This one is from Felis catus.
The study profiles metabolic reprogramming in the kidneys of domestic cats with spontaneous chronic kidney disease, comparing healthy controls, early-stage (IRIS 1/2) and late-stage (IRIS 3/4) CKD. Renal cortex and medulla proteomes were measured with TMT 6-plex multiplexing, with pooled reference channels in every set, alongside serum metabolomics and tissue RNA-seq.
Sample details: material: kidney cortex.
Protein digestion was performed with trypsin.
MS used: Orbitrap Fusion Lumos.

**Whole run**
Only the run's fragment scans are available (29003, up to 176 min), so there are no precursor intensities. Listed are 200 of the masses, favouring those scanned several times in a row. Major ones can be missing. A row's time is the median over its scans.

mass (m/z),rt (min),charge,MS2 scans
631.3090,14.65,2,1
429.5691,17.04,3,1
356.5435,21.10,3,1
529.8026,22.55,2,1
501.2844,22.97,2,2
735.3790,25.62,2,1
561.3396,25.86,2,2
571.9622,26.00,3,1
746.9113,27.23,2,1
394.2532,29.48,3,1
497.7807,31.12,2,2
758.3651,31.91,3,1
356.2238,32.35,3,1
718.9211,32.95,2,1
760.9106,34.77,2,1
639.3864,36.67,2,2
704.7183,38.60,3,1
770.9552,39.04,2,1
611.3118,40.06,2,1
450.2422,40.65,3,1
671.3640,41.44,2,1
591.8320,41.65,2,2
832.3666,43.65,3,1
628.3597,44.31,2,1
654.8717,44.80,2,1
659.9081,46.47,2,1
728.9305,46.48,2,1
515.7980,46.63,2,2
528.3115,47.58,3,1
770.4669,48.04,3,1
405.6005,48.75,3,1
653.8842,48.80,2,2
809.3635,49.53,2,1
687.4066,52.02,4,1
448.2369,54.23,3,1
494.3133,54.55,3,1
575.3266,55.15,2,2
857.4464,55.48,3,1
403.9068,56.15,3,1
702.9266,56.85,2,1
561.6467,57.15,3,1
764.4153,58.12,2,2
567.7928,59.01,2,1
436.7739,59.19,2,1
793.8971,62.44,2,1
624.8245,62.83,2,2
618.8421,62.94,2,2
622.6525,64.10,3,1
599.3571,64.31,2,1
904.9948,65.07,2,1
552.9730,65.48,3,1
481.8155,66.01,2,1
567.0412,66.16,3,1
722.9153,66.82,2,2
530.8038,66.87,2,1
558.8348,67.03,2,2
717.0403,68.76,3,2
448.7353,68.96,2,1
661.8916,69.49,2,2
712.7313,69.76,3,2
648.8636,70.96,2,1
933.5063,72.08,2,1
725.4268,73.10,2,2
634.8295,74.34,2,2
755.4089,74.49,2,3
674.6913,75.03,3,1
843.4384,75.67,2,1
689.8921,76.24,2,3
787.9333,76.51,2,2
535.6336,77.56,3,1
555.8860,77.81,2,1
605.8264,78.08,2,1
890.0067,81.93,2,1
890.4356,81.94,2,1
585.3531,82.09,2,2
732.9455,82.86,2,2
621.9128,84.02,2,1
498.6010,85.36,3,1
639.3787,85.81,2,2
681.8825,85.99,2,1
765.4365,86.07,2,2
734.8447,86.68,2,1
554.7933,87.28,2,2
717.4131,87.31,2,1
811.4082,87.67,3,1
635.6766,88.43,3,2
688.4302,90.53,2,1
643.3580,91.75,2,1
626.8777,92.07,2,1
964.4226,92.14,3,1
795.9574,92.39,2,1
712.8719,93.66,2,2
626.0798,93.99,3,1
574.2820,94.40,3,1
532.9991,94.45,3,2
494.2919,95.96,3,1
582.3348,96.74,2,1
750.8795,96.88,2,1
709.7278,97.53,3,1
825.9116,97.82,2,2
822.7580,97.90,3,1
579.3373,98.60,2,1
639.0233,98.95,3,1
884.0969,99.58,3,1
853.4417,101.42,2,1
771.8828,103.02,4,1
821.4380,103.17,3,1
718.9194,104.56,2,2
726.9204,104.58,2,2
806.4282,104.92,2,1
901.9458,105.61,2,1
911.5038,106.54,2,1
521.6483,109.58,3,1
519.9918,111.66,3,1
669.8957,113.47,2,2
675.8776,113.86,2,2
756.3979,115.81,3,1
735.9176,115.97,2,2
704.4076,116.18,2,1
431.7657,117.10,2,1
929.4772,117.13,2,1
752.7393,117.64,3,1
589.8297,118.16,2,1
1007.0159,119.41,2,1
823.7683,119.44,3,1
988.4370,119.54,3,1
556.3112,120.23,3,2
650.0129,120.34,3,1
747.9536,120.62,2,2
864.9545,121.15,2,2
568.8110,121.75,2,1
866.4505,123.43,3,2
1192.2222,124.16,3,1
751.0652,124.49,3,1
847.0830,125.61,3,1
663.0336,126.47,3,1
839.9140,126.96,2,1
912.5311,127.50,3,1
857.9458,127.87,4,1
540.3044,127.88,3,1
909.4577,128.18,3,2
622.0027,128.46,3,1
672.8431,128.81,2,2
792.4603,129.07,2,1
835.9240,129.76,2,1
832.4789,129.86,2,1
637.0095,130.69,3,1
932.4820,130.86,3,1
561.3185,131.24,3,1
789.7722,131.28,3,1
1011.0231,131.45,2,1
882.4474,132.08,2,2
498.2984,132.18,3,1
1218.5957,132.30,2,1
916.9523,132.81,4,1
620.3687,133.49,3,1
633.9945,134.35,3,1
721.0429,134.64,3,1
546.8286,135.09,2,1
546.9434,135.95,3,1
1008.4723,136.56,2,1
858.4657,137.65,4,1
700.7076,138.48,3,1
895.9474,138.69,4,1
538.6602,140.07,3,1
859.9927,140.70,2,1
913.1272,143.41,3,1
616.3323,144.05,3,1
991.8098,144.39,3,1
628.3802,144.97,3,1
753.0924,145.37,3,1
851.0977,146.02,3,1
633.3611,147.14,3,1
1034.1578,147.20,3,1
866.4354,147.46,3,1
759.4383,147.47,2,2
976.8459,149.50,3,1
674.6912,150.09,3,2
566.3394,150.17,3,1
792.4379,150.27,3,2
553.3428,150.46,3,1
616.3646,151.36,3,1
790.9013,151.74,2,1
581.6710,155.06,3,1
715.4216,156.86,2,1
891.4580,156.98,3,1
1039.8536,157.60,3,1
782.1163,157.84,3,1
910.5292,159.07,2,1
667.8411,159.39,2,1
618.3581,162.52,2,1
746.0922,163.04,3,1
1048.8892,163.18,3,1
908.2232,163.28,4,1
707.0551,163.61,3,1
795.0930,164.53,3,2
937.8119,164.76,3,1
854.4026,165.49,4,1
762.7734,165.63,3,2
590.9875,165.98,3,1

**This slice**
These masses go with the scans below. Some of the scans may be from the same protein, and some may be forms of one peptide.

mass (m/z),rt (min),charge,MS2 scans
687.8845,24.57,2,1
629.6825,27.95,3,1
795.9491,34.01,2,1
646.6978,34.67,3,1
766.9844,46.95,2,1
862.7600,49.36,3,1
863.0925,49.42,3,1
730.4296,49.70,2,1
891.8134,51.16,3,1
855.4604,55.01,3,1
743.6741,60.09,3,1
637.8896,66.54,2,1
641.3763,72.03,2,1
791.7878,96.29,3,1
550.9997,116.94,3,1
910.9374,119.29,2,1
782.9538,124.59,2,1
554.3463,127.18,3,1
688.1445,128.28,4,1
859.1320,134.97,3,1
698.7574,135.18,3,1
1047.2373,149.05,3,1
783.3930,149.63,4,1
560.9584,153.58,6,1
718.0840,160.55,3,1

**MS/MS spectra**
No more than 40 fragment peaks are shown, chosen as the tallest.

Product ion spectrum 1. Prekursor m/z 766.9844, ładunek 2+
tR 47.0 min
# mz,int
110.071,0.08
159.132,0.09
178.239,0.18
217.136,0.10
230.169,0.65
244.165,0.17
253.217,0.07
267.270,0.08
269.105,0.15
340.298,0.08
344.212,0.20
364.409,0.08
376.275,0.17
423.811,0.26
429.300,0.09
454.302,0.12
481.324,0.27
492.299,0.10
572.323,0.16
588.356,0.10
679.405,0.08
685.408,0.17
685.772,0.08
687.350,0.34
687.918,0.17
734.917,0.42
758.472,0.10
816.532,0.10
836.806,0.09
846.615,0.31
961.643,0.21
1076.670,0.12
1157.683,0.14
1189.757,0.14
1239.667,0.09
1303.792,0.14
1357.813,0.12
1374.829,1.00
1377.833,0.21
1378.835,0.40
Ranked matches:
* [TMT6plex]-INDDLK[TMT6plex]K[TMT6plex]	0.75
* [TMT6plex]-NIDDLK[TMT6plex]K[TMT6plex]	0.05
Protein: NADH dehydrogenase [ubiquinone] iron-sulfur protein 4, mitochondrial (NDUFS4, A0ABI7XQT1), if the peptide is right
Peak labels, taking the likeliest candidate: whole tag 230.169; b(4) 687.350; y(3) 846.615; y(4)^2 481.324; y(4) 961.643; y(1) 376.275; b(3) 572.323; b(6) 1157.683; y(5) 1076.670; precursor-NH3^2 758.472; a(2) 429.300

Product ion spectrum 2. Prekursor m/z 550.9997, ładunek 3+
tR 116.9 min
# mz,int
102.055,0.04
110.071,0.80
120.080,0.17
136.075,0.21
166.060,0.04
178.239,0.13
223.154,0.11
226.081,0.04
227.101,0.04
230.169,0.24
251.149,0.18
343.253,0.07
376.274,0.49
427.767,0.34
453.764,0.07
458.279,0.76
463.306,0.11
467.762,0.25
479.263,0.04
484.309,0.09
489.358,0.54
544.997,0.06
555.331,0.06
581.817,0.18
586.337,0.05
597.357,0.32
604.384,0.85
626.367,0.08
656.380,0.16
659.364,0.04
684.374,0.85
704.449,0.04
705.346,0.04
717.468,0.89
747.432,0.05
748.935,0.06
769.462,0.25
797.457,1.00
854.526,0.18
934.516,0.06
Ranked matches:
* [TMT6plex]-LDPELHLDIK[TMT6plex]	0.99
Protein: DZF domain-containing protein (ILF2, A0ABI7WRK6)
Peak labels: b(5) 797.457; y(4) 717.468; y(3) 604.384; b(4) 684.374; immonium H 110.071; b(2) 458.279; y(2) 489.358; y(1) 376.274; y(5)^2 427.767; y(8)^2 597.357; a(5) 769.462; b(6)^2 467.762; whole tag 230.169; b(8)^2 581.817; y(5) 854.526; int(LH) 251.149; a(4) 656.380; int(LH-CO) 223.154; y(6)^2 484.309; b(1) 343.253; b(3) 555.331; b(6) 934.516; precursor-H2O^3 544.997; int(LHLD) 479.263; int(PE) 227.101; immonium E 102.055

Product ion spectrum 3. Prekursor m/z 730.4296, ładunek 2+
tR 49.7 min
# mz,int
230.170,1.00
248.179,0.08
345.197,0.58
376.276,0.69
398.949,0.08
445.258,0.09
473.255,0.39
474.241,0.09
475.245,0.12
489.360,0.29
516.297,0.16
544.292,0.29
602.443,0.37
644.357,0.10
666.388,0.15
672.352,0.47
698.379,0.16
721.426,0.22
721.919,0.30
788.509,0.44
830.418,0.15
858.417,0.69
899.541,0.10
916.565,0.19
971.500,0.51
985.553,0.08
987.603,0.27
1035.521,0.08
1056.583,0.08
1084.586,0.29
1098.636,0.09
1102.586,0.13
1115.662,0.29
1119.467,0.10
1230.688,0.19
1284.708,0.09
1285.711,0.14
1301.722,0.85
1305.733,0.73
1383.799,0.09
Ranked matches:
* [TMT6plex]-NEANVDVLK[TMT6plex]	0.90
Protein: RELT like 1 (RELL1, A0ABI7ZER6)
Peak labels: whole tag 230.170; y(1) 376.276; b(7) 971.500; b(2) 473.255; precursor-NH3^2 721.919; y(2) 489.360; b(3) 544.292; b(8) 1084.586; y(7) 987.603; precursor-H2O^2 721.426; y(6) 916.565; a(3) 516.297; y(6)-NH3 899.541; y(8)-H2O 1098.636; a(2) 445.258; a(8) 1056.583

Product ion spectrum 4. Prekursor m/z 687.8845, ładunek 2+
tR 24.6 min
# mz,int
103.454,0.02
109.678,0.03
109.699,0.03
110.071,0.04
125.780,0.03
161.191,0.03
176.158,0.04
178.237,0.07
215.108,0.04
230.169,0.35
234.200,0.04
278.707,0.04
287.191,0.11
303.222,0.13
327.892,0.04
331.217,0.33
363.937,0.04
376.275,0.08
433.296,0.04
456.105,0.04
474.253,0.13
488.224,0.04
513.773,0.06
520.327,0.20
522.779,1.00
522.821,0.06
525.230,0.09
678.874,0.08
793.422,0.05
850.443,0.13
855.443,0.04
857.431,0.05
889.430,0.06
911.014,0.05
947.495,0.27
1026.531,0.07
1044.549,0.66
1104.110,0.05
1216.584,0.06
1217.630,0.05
Ranked matches:
* [TMT6plex]-TPPGTGDSGK[TMT6plex]	0.99
Protein: Microtubule-associated protein (MAPT, A0ABI7XG37)
Peak labels: y(9)^2 522.779; y(9) 1044.549; whole tag 230.169; b(1) 331.217; y(8) 947.495; y(3) 520.327; y(8)^2 474.253; a(1) 303.222; y(7) 850.443; int(PPGTGD) 525.230; precursor-H2O^2 678.874; y(1) 376.275; y(9)-H2O 1026.531; y(9)-H2O^2 513.773; y(6) 793.422; b(7) 855.443; y(2) 433.296

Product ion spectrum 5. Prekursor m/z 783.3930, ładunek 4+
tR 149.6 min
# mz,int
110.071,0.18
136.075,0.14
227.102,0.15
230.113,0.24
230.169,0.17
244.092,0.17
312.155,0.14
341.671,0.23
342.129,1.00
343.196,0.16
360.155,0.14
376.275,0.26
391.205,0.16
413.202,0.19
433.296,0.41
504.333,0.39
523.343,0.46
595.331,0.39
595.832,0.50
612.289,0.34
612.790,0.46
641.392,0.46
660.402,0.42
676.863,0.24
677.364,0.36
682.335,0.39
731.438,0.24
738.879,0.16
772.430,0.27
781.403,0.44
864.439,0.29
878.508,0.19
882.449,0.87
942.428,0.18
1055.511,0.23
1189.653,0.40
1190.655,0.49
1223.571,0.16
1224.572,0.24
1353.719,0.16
Ranked matches:
* VDEFVTHNLPFDQINEAFELMHAGK[TMT6plex]	0.90
Protein: S-(hydroxymethyl)glutathione dehydrogenase (ADH5, A0ABI7ZZ88)
Peak labels: y(4) 641.392; y(2) 433.296; y(3) 504.333; y(5) 772.430; y(1) 376.275; b(9) 1055.511; b(8) 942.428; immonium H 110.071; whole tag 230.169

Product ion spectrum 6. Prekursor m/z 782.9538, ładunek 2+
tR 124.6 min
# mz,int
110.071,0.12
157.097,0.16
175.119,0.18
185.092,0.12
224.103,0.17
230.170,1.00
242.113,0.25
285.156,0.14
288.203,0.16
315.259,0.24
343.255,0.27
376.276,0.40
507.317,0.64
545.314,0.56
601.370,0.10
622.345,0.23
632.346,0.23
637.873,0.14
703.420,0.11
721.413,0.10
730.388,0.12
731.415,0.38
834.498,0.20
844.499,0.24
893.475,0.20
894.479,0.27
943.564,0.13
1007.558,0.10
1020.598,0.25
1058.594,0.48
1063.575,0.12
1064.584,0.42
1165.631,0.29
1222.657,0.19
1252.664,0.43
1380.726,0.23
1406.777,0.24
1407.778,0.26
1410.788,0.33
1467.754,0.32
Ranked matches:
* [TMT6plex]-ISDSVLVDMK[TMT6plex]	0.99
Protein: T-complex protein 1 subunit epsilon (CCT5, A0ABI7YZ56)
Peak labels: whole tag 230.170; y(2) 507.317; b(3) 545.314; b(8) 1058.594; y(1) 376.276; b(5) 731.415; b(1) 343.255; y(7) 1020.598; b(6) 844.499; a(1) 315.259; b(4) 632.346; y(3) 622.345; y(5) 834.498; y(9) 1222.657; b(7) 943.564; a(5) 703.420; y(4) 721.413

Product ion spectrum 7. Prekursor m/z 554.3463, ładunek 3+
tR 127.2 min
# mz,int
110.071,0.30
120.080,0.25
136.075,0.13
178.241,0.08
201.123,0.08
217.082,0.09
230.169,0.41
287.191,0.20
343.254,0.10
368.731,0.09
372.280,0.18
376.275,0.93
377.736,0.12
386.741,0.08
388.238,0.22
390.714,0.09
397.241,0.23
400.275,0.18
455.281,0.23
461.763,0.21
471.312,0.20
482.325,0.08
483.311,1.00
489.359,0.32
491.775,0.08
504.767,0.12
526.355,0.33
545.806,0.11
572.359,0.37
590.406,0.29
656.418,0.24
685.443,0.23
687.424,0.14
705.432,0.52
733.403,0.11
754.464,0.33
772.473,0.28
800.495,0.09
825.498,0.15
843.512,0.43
Ranked matches:
* [TMT6plex]-IQTLSAIDTIK[TMT6plex]	0.99
Protein: Galectin (A0ABI7ZK00)
Peak labels: y(1) 376.275; y(4) 705.432; b(6) 843.512; whole tag 230.169; b(3) 572.359; b(5)-H2O 754.464; y(2) 489.359; y(3) 590.406; b(5) 772.473; b(4) 685.443; b(2) 471.312; y(3)-NH3^2 287.191; b(6)-H2O 825.498; y(4)-H2O 687.424; b(1) 343.254; int(DT) 217.082; int(LS) 201.123

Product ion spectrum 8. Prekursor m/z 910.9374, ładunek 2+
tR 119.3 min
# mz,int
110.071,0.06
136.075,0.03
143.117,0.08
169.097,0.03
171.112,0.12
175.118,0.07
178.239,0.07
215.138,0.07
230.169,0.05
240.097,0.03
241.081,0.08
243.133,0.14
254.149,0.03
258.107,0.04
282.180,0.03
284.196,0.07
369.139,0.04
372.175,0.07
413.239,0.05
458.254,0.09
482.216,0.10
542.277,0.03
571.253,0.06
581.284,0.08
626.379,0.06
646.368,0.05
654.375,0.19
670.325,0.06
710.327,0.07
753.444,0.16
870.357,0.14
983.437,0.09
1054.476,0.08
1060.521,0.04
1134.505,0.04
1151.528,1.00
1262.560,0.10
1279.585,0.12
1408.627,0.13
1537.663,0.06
Ranked matches:
* AVIEEQPALC[Carbamidomethyl]EVFC[Carbamidomethyl]R	0.99
Protein: Glutathione hydrolase (GGT1, A0ABI7Z0N0)
Peak labels: y(9) 1151.528; y(6) 870.357; int(IE) 243.133; y(11) 1408.627; y(10) 1279.585; b(2) 171.112; y(3) 482.216; y(10)-NH3 1262.560; y(7) 983.437; y(4) 581.284; y(8) 1054.476; a(2) 143.117; b(3) 284.196; int(IE-CO) 215.138; int(IEE) 372.175; y(1) 175.118; y(5) 710.327; y(12) 1537.663; int(PALC[Carbamidomethyl]E) 571.253; b(4) 413.239; int(EQ) 258.107; y(9)-NH3 1134.505; int(EQ-H2O) 240.097; int(PAL) 282.180; int(PA) 169.097; b(5) 542.277

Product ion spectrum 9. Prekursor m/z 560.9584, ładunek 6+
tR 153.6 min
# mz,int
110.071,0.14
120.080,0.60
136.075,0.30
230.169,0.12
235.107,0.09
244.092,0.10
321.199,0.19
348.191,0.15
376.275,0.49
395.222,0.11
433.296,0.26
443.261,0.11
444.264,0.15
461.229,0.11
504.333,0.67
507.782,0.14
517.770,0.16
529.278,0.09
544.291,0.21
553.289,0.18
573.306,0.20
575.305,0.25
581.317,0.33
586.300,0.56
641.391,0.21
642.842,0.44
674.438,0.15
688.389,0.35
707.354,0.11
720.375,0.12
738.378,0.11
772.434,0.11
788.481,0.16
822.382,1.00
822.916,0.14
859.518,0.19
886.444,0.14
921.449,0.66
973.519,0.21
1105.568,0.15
Ranked matches:
* [TMT6plex]-VDEFVTHNLPFDQINEAFELMHAGK[TMT6plex] with an M+1 precursor	0.99
Protein: S-(hydroxymethyl)glutathione dehydrogenase (ADH5, A0ABI7ZZ88)
Peak labels: y(3) 504.333; immonium F 120.080; b(8)^2 586.300; y(1) 376.275; b(9)^2 642.842; y(8)^2 581.317; y(2) 433.296; y(4) 641.391; b(3) 573.306; y(4)^2 321.199; b(2) 444.264; int(FVT) 348.191; b(13)^2 886.444; y(7)^2 507.782; immonium H 110.071; whole tag 230.169; b(4) 720.375; y(5) 772.434; y(6)^2 443.261; y(11)^2 738.378; int(DQ) 244.092; b(7)^2 529.278

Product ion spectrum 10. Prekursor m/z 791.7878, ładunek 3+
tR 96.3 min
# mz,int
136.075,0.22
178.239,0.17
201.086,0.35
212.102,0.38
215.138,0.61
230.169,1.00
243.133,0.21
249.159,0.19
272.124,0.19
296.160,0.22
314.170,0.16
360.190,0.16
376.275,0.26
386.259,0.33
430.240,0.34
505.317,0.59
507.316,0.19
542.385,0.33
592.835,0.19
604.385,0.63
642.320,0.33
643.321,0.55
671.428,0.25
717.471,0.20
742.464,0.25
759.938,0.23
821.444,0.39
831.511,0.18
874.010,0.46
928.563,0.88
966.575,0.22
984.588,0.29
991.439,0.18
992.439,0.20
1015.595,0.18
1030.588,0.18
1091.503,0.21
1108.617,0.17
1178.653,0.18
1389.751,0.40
Ranked matches:
* ELAEAIK[TMT6plex]PNYSPNIVK[TMT6plex]E	0.99
Protein: CN hydrolase domain-containing protein (UPB1, A0ABI8A9B9)
Peak labels: whole tag 230.169; y(6) 928.563; y(3) 604.385; a(2) 215.138; y(2) 505.317; y(11)^2 874.010; y(10) 1389.751; int(PN) 212.102; int(AE) 201.086; int(AIK[TMT6plex]) 542.385; b(7) 984.588; int(EAIK[TMT6plex]) 671.428; b(3)-H2O 296.160; b(7)-H2O 966.575; immonium Y 136.075; b(2) 243.133; y(4) 717.471; int(AEA) 272.124; y(14)^2 1030.588; y(7) 1015.595; y(5) 831.511; y(8) 1178.653; b(3) 314.170

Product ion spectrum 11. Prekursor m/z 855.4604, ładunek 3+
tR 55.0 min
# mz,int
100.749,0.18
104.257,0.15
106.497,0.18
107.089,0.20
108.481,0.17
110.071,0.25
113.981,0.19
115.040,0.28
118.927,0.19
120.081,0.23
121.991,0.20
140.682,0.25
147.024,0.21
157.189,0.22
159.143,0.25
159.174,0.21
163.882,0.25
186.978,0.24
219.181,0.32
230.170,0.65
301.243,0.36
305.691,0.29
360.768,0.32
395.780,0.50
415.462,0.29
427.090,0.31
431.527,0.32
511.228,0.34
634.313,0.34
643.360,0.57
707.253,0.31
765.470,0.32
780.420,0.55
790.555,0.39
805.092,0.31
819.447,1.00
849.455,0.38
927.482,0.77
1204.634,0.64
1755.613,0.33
Ranked matches:
* [TMT6plex]-VGQEHFPNEFTSGDGK[TMT6plex]K[TMT6plex]	0.90
Protein: CN hydrolase domain-containing protein (UPB1, A0ABI8A9B9)
Peak labels: y(11)^2 819.447; b(6) 927.482; whole tag 230.170; b(4) 643.360; b(5) 780.420; y(3)^2 395.780; y(3) 790.555; precursor-H2O^3 849.455; a(1) 301.243; int(EHFP) 511.228; b(9)^2 634.313; immonium H 110.071; immonium F 120.081

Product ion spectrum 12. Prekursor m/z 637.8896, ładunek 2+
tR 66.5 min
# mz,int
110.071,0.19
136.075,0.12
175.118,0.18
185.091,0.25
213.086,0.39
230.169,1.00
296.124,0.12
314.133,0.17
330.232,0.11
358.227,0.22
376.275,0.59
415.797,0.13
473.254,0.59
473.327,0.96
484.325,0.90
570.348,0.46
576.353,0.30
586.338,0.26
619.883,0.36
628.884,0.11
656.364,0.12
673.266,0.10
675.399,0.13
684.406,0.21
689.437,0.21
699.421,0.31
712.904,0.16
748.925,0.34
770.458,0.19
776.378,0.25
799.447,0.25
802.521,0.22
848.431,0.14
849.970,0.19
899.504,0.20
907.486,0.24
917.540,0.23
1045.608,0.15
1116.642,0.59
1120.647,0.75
Ranked matches:
* [TMT6plex]-QDILAEK[TMT6plex]	0.99
Protein: Zinc finger protein 114 (ZNF114, A0ABI7Y0K6)
Peak labels: whole tag 230.169; b(2) 473.254; y(1) 376.275; b(4) 699.421; y(3) 576.353; b(3) 586.338; y(6) 917.540; b(1) 358.227; y(5) 802.521; y(4) 689.437; b(6) 899.504; b(5) 770.458; a(1) 330.232; precursor-H2O^2 628.884

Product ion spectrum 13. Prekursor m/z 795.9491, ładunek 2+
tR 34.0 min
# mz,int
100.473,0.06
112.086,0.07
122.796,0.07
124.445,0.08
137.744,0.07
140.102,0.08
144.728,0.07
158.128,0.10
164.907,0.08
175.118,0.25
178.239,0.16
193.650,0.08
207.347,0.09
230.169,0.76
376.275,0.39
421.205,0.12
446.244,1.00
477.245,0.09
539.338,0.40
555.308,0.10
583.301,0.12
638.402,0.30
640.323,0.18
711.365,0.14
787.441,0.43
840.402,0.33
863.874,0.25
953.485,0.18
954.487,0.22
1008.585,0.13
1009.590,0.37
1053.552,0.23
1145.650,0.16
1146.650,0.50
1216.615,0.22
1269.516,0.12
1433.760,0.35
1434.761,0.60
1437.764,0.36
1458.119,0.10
Ranked matches:
* [TMT6plex]-TDHGAEIVYK[TMT6plex]	0.99
Protein: Microtubule-associated protein (MAPT, A0ABI7XG37)
Peak labels: b(2) 446.244; whole tag 230.169; precursor-NH3^2 787.441; y(2) 539.338; y(1) 376.275; b(6) 840.402; y(3) 638.402; b(7) 953.485; b(4) 640.323; y(8) 1145.650; b(5) 711.365; y(7) 1008.585; b(3) 583.301; a(3) 555.308; b(7)^2 477.245

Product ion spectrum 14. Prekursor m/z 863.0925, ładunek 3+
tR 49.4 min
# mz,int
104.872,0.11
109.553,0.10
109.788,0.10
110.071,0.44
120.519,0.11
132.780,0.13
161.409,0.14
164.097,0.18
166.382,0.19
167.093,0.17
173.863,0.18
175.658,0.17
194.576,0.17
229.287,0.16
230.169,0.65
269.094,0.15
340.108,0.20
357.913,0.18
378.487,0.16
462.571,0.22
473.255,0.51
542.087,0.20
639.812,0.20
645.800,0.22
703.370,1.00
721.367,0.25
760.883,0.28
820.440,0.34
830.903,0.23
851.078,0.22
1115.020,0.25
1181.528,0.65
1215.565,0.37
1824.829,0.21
Ranked matches:
* [TMT6plex]-QDFTVMDDHAGTYGTGERK[TMT6plex] with an M+1 precursor	0.90
Protein: Microtubule-associated protein (MAPT, A0ABI7XG37)
Peak labels: y(11)^2 703.370; whole tag 230.169; b(8) 1181.528; b(2) 473.255; immonium H 110.071; b(5) 820.440; y(12)^2 760.883; y(18)^2 1115.020; b(4) 721.367

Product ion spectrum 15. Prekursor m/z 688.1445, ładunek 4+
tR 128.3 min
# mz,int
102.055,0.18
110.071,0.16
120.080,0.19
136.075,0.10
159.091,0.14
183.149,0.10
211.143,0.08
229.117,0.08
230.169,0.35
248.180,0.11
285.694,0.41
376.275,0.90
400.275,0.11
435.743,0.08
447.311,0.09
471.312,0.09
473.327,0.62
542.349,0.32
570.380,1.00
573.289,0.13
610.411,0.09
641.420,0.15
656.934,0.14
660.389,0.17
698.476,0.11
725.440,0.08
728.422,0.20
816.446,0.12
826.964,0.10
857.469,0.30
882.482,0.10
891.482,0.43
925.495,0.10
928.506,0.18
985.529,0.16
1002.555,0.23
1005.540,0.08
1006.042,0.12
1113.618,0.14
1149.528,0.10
Ranked matches:
* AAVAWEAGK[TMT6plex]PLSIEEVEVAPPK[TMT6plex]	0.90
Protein: S-(hydroxymethyl)glutathione dehydrogenase (ADH5, A0ABI7ZZ88)
Peak labels: y(3) 570.380; y(1) 376.275; y(2) 473.327; b(15)^2 891.482; y(3)^2 285.694; whole tag 230.169; immonium E 102.055; y(4) 641.420; immonium W 159.091; b(9) 1113.618; b(17)^2+i 1006.042; b(14)^2 826.964; b(15)-H2O^2 882.482; int(PL-CO) 183.149; int(PL) 211.143; int(EV) 229.117; b(17)^2 1005.540

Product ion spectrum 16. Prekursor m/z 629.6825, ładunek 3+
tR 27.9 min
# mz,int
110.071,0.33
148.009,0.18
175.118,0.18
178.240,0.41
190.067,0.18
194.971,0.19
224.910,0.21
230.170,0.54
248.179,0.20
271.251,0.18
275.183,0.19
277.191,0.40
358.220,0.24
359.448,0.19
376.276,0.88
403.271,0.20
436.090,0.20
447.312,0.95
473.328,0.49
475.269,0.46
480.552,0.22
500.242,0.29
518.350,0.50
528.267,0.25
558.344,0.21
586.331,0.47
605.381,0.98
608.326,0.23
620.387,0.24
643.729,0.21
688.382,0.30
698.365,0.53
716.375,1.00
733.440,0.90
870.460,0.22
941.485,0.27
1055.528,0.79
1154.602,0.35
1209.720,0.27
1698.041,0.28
Ranked matches:
* [TMT6plex]-TGSPGSPGAGGVQSAAK[TMT6plex]	0.99
Protein: Dynein light intermediate chain (DYNC1LI2, A0ABI7W4X0)
Peak labels: b(6) 716.375; y(4) 605.381; y(2) 447.312; y(5) 733.440; y(1) 376.276; b(11) 1055.528; whole tag 230.170; b(6)-H2O 698.365; y(3) 518.350; y(11)^2 586.331; b(3) 475.269; b(12) 1154.602; a(6) 688.382; b(9) 941.485; y(5)-H2O^2 358.220; b(8) 870.460

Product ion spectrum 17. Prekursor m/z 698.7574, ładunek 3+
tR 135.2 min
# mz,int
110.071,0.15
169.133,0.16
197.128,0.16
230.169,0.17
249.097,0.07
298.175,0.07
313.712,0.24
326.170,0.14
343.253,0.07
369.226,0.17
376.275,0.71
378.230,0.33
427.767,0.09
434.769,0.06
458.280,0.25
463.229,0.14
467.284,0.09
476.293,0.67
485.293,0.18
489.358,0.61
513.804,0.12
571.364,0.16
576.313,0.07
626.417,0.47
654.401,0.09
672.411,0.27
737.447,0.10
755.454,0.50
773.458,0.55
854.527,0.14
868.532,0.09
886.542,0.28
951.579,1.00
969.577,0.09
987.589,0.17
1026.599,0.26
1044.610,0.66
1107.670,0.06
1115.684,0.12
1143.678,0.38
Ranked matches:
* [TMT6plex]-LDITTLTGVPVEHIK[TMT6plex]	0.99
Protein: NADH dehydrogenase [ubiquinone] iron-sulfur protein 4, mitochondrial (NDUFS4, A0ABI7XQT1)
Peak labels: y(6) 951.579; y(1) 376.275; y(6)^2 476.293; b(8) 1044.610; y(2) 489.358; b(5) 773.458; y(4) 755.454; y(3) 626.417; b(9) 1143.678; y(4)^2 378.230; b(6) 886.542; b(4) 672.411; b(8)-H2O 1026.599; b(2) 458.280; y(3)^2 313.712; b(7) 987.589; y(4)-H2O^2 369.226; whole tag 230.169; b(3) 571.364; int(VP) 197.128; int(VP-CO) 169.133; immonium H 110.071; y(5) 854.527; int(PVEH) 463.229; int(PVE) 326.170; a(9) 1115.684; y(4)-H2O 737.447; b(7)-H2O 969.577; y(6)-H2O^2 467.284; b(4)-H2O 654.401; b(6)-H2O 868.532; y(5)^2 427.767; int(PVEHI) 576.313; b(1) 343.253; y(8) 1107.670

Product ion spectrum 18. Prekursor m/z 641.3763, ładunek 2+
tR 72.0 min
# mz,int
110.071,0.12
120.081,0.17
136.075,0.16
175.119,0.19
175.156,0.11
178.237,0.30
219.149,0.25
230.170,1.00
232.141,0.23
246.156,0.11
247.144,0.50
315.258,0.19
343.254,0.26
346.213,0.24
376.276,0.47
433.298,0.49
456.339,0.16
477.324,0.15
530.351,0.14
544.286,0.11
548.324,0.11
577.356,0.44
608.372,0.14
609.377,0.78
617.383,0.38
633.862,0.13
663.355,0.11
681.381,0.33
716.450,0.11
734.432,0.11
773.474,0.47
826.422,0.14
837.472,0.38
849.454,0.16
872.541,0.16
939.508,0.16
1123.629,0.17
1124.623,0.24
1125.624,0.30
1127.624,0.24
Ranked matches:
* [TMT6plex]-ILYDDGK[TMT6plex]	0.99
Protein: protein-tyrosine-phosphatase (PTPRD, A0ABI7XF39)
Peak labels: whole tag 230.170; y(2) 433.298; y(1) 376.276; b(1) 343.254; a(1) 315.258; y(6) 939.508; b(2) 456.339; b(5) 849.454; immonium Y 136.075; y(5) 826.422; b(4) 734.432; y(3) 548.324; y(4) 663.355

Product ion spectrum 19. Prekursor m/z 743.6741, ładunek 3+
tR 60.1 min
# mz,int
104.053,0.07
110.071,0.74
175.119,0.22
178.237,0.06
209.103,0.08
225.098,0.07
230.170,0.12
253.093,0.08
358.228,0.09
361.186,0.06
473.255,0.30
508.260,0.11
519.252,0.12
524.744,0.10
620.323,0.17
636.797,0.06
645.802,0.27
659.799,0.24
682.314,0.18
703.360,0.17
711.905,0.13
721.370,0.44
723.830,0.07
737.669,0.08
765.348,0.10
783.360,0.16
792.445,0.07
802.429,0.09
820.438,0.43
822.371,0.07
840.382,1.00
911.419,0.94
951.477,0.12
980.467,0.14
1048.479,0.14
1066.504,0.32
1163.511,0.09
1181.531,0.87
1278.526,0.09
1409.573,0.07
Ranked matches:
* [TMT6plex]-QDFTVMDDHAGTYGTGER	0.99
Protein: Microtubule-associated protein (MAPT, A0ABI7XG37)
Peak labels: y(8) 840.382; y(9) 911.419; b(8) 1181.531; immonium H 110.071; b(4) 721.370; b(5) 820.438; b(7) 1066.504; b(2) 473.255; b(9)^2 659.799; y(1) 175.119; y(6) 682.314; b(3) 620.323; b(4)-H2O 703.360; y(7) 783.360; y(10) 1048.479; whole tag 230.170; b(6) 951.477; y(5) 519.252; y(10)^2 524.744; y(7)-H2O 765.348; y(11) 1163.511; b(1) 358.228; y(12) 1278.526; b(5)-H2O 802.429; int(HA) 209.103; int(DH) 253.093; precursor-H2O^3 737.669; int(DH-CO) 225.098; y(8)-H2O 822.371; immonium M 104.053; y(13) 1409.573; a(5) 792.445; b(11)^2 723.830; y(3) 361.186

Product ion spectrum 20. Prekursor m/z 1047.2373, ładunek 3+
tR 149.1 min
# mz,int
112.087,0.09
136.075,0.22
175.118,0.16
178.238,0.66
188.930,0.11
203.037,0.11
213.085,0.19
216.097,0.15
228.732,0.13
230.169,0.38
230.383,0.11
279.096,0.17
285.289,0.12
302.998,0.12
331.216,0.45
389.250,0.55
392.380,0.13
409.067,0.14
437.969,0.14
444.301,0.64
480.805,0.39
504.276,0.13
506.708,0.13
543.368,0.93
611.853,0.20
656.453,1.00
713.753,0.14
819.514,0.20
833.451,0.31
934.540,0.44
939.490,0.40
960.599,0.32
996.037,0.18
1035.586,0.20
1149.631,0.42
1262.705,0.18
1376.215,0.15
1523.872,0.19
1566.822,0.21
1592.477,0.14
Ranked matches:
* [TMT6plex]-TIVLYDTNLPDVSAADFDK[TMT6plex]VDLTR	0.99
Protein: Carbohydrate kinase PfkB domain-containing protein (KHK, A0ABI7XFM4)
Peak labels: b(4) 656.453; b(3) 543.368; b(2) 444.301; y(3) 389.250; b(1) 331.216; b(6) 934.540; b(8) 1149.631; y(15)^2 939.490; y(6)^2 480.805; whole tag 230.169; y(6) 960.599; y(13)^2 833.451; immonium Y 136.075; y(12) 1566.822; b(7) 1035.586; b(5) 819.514; y(8)^2 611.853; int(PD) 213.085; y(16)^2 996.037; b(9) 1262.705; int(YD) 279.096; y(1) 175.118; b(21)^2 1376.215; int(TN) 216.097; y(4) 504.276; immonium R-NH3 112.087

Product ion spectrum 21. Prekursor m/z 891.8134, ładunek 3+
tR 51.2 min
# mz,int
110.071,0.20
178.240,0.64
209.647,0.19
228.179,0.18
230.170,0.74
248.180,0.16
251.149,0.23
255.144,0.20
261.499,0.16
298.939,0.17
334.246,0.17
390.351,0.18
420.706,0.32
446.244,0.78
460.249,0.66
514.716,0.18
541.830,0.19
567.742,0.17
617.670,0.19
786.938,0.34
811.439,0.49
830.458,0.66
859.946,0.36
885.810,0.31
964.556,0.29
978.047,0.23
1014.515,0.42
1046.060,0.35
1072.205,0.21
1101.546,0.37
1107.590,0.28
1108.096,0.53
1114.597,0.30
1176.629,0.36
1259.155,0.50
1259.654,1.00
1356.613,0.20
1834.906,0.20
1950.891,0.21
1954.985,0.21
Ranked matches:
* [TMT6plex]-TDHGAEIVYK[TMT6plex]SPVVSGDTSPR	0.90
Protein: Microtubule-associated protein (MAPT, A0ABI7XG37)
Peak labels: b(2) 446.244; whole tag 230.170; y(4) 460.249; b(11)^2 830.458; b(17)^2+i 1108.096; y(13)^2 811.439; y(10) 1014.515; y(11) 1101.546; y(18)^2 1046.060; b(10)^2 786.938; b(6)^2 420.706; precursor-H2O^3 885.810; y(19)^2 1114.597; b(17)^2 1107.590; b(14)^2 978.047; immonium H 110.071; y(2)-NH3 255.144

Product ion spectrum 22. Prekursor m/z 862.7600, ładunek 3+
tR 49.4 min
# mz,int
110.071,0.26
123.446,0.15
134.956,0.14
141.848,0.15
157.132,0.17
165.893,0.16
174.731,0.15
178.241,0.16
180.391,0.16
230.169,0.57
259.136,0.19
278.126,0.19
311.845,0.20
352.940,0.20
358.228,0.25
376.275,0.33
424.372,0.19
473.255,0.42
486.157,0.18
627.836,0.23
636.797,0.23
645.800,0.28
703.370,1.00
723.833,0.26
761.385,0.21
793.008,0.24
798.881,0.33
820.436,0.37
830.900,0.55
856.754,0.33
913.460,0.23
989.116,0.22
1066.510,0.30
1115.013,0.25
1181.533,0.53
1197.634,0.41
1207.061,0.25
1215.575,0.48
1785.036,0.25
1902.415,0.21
Against scan 19, this peptide measures about 357.26 Da heavier. Recurring here: scan 19's b(1), b(2), b(5), b(7), b(8) and b(11)^2. Shifted by that mass, divided by the ion's charge: scan 19's y(8) to 1197.634 (y(9) here), y(10)^2 to 703.370 (y(11)^2 here).
Ranked matches:
* [TMT6plex]-QDFTVMDDHAGTYGTGERK[TMT6plex]	0.90
Protein: Microtubule-associated protein (MAPT, A0ABI7XG37)
Peak labels: y(11)^2 703.370; whole tag 230.169; b(8) 1181.533; b(2) 473.255; y(9) 1197.634; b(5) 820.436; precursor-H2O^3 856.754; y(1) 376.275; b(7) 1066.510; b(11)^2 723.833; immonium H 110.071; y(18)^2 1115.013; b(1) 358.228

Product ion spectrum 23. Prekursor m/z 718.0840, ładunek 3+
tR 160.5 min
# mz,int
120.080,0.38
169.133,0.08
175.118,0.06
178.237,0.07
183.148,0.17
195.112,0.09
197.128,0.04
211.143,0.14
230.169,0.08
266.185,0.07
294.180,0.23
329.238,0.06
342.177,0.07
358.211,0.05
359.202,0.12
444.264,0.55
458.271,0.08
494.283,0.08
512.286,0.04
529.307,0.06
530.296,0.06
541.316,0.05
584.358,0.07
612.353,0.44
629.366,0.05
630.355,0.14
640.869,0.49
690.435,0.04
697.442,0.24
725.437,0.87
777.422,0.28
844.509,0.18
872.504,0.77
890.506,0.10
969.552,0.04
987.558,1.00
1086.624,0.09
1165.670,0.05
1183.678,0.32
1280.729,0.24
Ranked matches:
* [TMT6plex]-VDPALFPPVPLFTAVPSR	0.99
Protein: Mannosyl-oligosaccharide glucosidase (MOGS, A0ABI7Y258)
Peak labels: y(9) 987.558; b(5) 725.437; b(6) 872.504; b(2) 444.264; y(12)^2 640.869; b(4) 612.353; immonium F 120.080; y(11) 1183.678; y(7) 777.422; y(12) 1280.729; a(5) 697.442; int(PPV) 294.180; a(6) 844.509; int(PL-CO) 183.148; int(PL) 211.143; y(6) 630.355; y(3) 359.202; y(8) 890.506; y(10) 1086.624; int(PP) 195.112; y(4) 458.271; y(9)^2 494.283; int(PV-CO) 169.133; whole tag 230.169; y(3)-NH3 342.177; a(4) 584.358; y(5) 529.307; int(PLFTA) 530.296; y(1) 175.118; b(1) 329.238; b(3) 541.316; int(PLFTAV) 629.366; b(9) 1165.670; int(LFP) 358.211; int(PV) 197.128; y(5)-NH3 512.286; b(7) 969.552

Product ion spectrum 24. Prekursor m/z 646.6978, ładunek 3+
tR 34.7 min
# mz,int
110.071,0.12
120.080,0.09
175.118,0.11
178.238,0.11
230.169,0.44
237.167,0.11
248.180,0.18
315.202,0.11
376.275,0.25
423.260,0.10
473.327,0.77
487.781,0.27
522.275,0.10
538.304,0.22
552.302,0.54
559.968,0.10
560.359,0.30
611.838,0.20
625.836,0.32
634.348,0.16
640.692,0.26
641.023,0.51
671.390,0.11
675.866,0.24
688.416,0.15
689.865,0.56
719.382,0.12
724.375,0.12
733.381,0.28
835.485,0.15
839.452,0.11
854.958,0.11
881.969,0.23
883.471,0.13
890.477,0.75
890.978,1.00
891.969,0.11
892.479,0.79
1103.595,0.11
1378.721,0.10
Ranked matches:
* [TMT6plex]-FRLDRGDTTSSPK[TMT6plex]	0.90
Protein: IF rod domain-containing protein (SYNM, A0ABI7WH75)
Peak labels: y(2) 473.327; b(10)^2 689.865; precursor-NH3^3 641.023; whole tag 230.169; y(3) 560.359; b(11)^2 733.381; precursor-H2O^3 640.692; y(1) 376.275; b(11)-H2O^2 724.375; y(2)^2 237.167; b(3)-NH3^2 315.202; b(10) 1378.721; immonium F 120.080

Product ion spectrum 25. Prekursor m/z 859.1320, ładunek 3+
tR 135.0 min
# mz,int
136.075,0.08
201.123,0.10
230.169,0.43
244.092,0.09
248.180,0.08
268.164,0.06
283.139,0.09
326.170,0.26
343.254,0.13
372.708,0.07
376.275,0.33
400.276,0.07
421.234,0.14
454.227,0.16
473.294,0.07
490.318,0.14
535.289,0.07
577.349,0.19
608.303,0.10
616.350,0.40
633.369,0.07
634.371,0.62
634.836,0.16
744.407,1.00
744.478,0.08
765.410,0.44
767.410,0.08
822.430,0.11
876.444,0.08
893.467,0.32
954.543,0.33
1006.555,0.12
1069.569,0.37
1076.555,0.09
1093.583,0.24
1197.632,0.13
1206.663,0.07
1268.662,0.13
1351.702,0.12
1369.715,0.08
Ranked matches:
* [TMT6plex]-LGTDQPLDQATISLQMGSNK[TMT6plex]	0.99
Protein: Calponin (CNN1, A0ABI7ZW27)
Peak labels: b(5) 744.407; y(4) 634.371; y(5) 765.410; whole tag 230.169; b(4) 616.350; b(8) 1069.569; b(7) 954.543; y(1) 376.275; y(6) 893.467; int(PLD) 326.170; y(8) 1093.583; y(3) 577.349; int(DQPL) 454.227; y(2) 490.318; b(1) 343.254; b(10) 1268.662; b(9) 1197.632; b(11)-H2O 1351.702; y(7) 1006.555; int(IS) 201.123; int(DQ) 244.092; y(8)-NH3 1076.555; b(11) 1369.715; y(6)-NH3 876.444; y(2)-NH3 473.294; b(2) 400.276; y(9) 1206.663

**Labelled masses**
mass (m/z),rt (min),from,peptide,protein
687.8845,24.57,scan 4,[TMT6plex]-TPPGTGDSGK[TMT6plex],MAPT
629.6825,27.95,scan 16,[TMT6plex]-TGSPGSPGAGGVQSAAK[TMT6plex],DYNC1LI2
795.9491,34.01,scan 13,[TMT6plex]-TDHGAEIVYK[TMT6plex],MAPT
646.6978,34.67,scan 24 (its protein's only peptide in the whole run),[TMT6plex]-FRLDRGDTTSSPK[TMT6plex],SYNM (rests on one peptide)
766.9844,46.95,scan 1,[TMT6plex]-INDDLK[TMT6plex]K[TMT6plex] (uncertain),"NDUFS4, if the peptide is right"
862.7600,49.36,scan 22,[TMT6plex]-QDFTVMDDHAGTYGTGERK[TMT6plex],MAPT
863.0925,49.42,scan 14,[TMT6plex]-QDFTVMDDHAGTYGTGERK[TMT6plex] with an M+1 precursor,MAPT
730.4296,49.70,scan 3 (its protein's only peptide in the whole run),[TMT6plex]-NEANVDVLK[TMT6plex],RELL1 (rests on one peptide)
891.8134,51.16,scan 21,[TMT6plex]-TDHGAEIVYK[TMT6plex]SPVVSGDTSPR,MAPT
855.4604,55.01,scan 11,[TMT6plex]-VGQEHFPNEFTSGDGK[TMT6plex]K[TMT6plex],UPB1
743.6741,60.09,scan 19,[TMT6plex]-QDFTVMDDHAGTYGTGER,MAPT
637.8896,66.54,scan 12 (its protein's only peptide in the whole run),[TMT6plex]-QDILAEK[TMT6plex],ZNF114 (rests on one peptide)
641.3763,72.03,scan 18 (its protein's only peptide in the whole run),[TMT6plex]-ILYDDGK[TMT6plex],PTPRD (rests on one peptide)
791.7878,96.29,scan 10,ELAEAIK[TMT6plex]PNYSPNIVK[TMT6plex]E,UPB1
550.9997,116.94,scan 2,[TMT6plex]-LDPELHLDIK[TMT6plex],ILF2
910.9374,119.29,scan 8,AVIEEQPALC[Carbamidomethyl]EVFC[Carbamidomethyl]R,GGT1
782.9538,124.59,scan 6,[TMT6plex]-ISDSVLVDMK[TMT6plex],CCT5
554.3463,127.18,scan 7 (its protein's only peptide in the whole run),[TMT6plex]-IQTLSAIDTIK[TMT6plex],Galectin (A0ABI7ZK00) (rests on one peptide)
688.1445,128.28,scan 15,AAVAWEAGK[TMT6plex]PLSIEEVEVAPPK[TMT6plex],ADH5
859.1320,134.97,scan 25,[TMT6plex]-LGTDQPLDQATISLQMGSNK[TMT6plex],CNN1
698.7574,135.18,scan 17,[TMT6plex]-LDITTLTGVPVEHIK[TMT6plex],NDUFS4
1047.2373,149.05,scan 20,[TMT6plex]-TIVLYDTNLPDVSAADFDK[TMT6plex]VDLTR,KHK
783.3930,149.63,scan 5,VDEFVTHNLPFDQINEAFELMHAGK[TMT6plex],ADH5
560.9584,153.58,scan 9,[TMT6plex]-VDEFVTHNLPFDQINEAFELMHAGK[TMT6plex] with an M+1 precursor,ADH5
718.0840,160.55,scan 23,[TMT6plex]-VDPALFPPVPLFTAVPSR,MOGS

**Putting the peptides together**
- Scans 4, 13, 14, 19, 21 and 22: 5 peptides of Microtubule-associated protein (MAPT, A0ABI7XG37). These scans cover residues 6-24, 575-584 and 780-800 of its 835 residues.
- Scans 5, 9 and 15: 2 peptides of S-(hydroxymethyl)glutathione dehydrogenase (ADH5, A0ABI7ZZ88). These scans cover residues 10-31 and 342-366 of its 374 residues.
- Scans 10 and 11: 2 peptides of CN hydrolase domain-containing protein (UPB1, A0ABI8A9B9). These scans cover residues 289-305 and 368-384 of its 384 residues.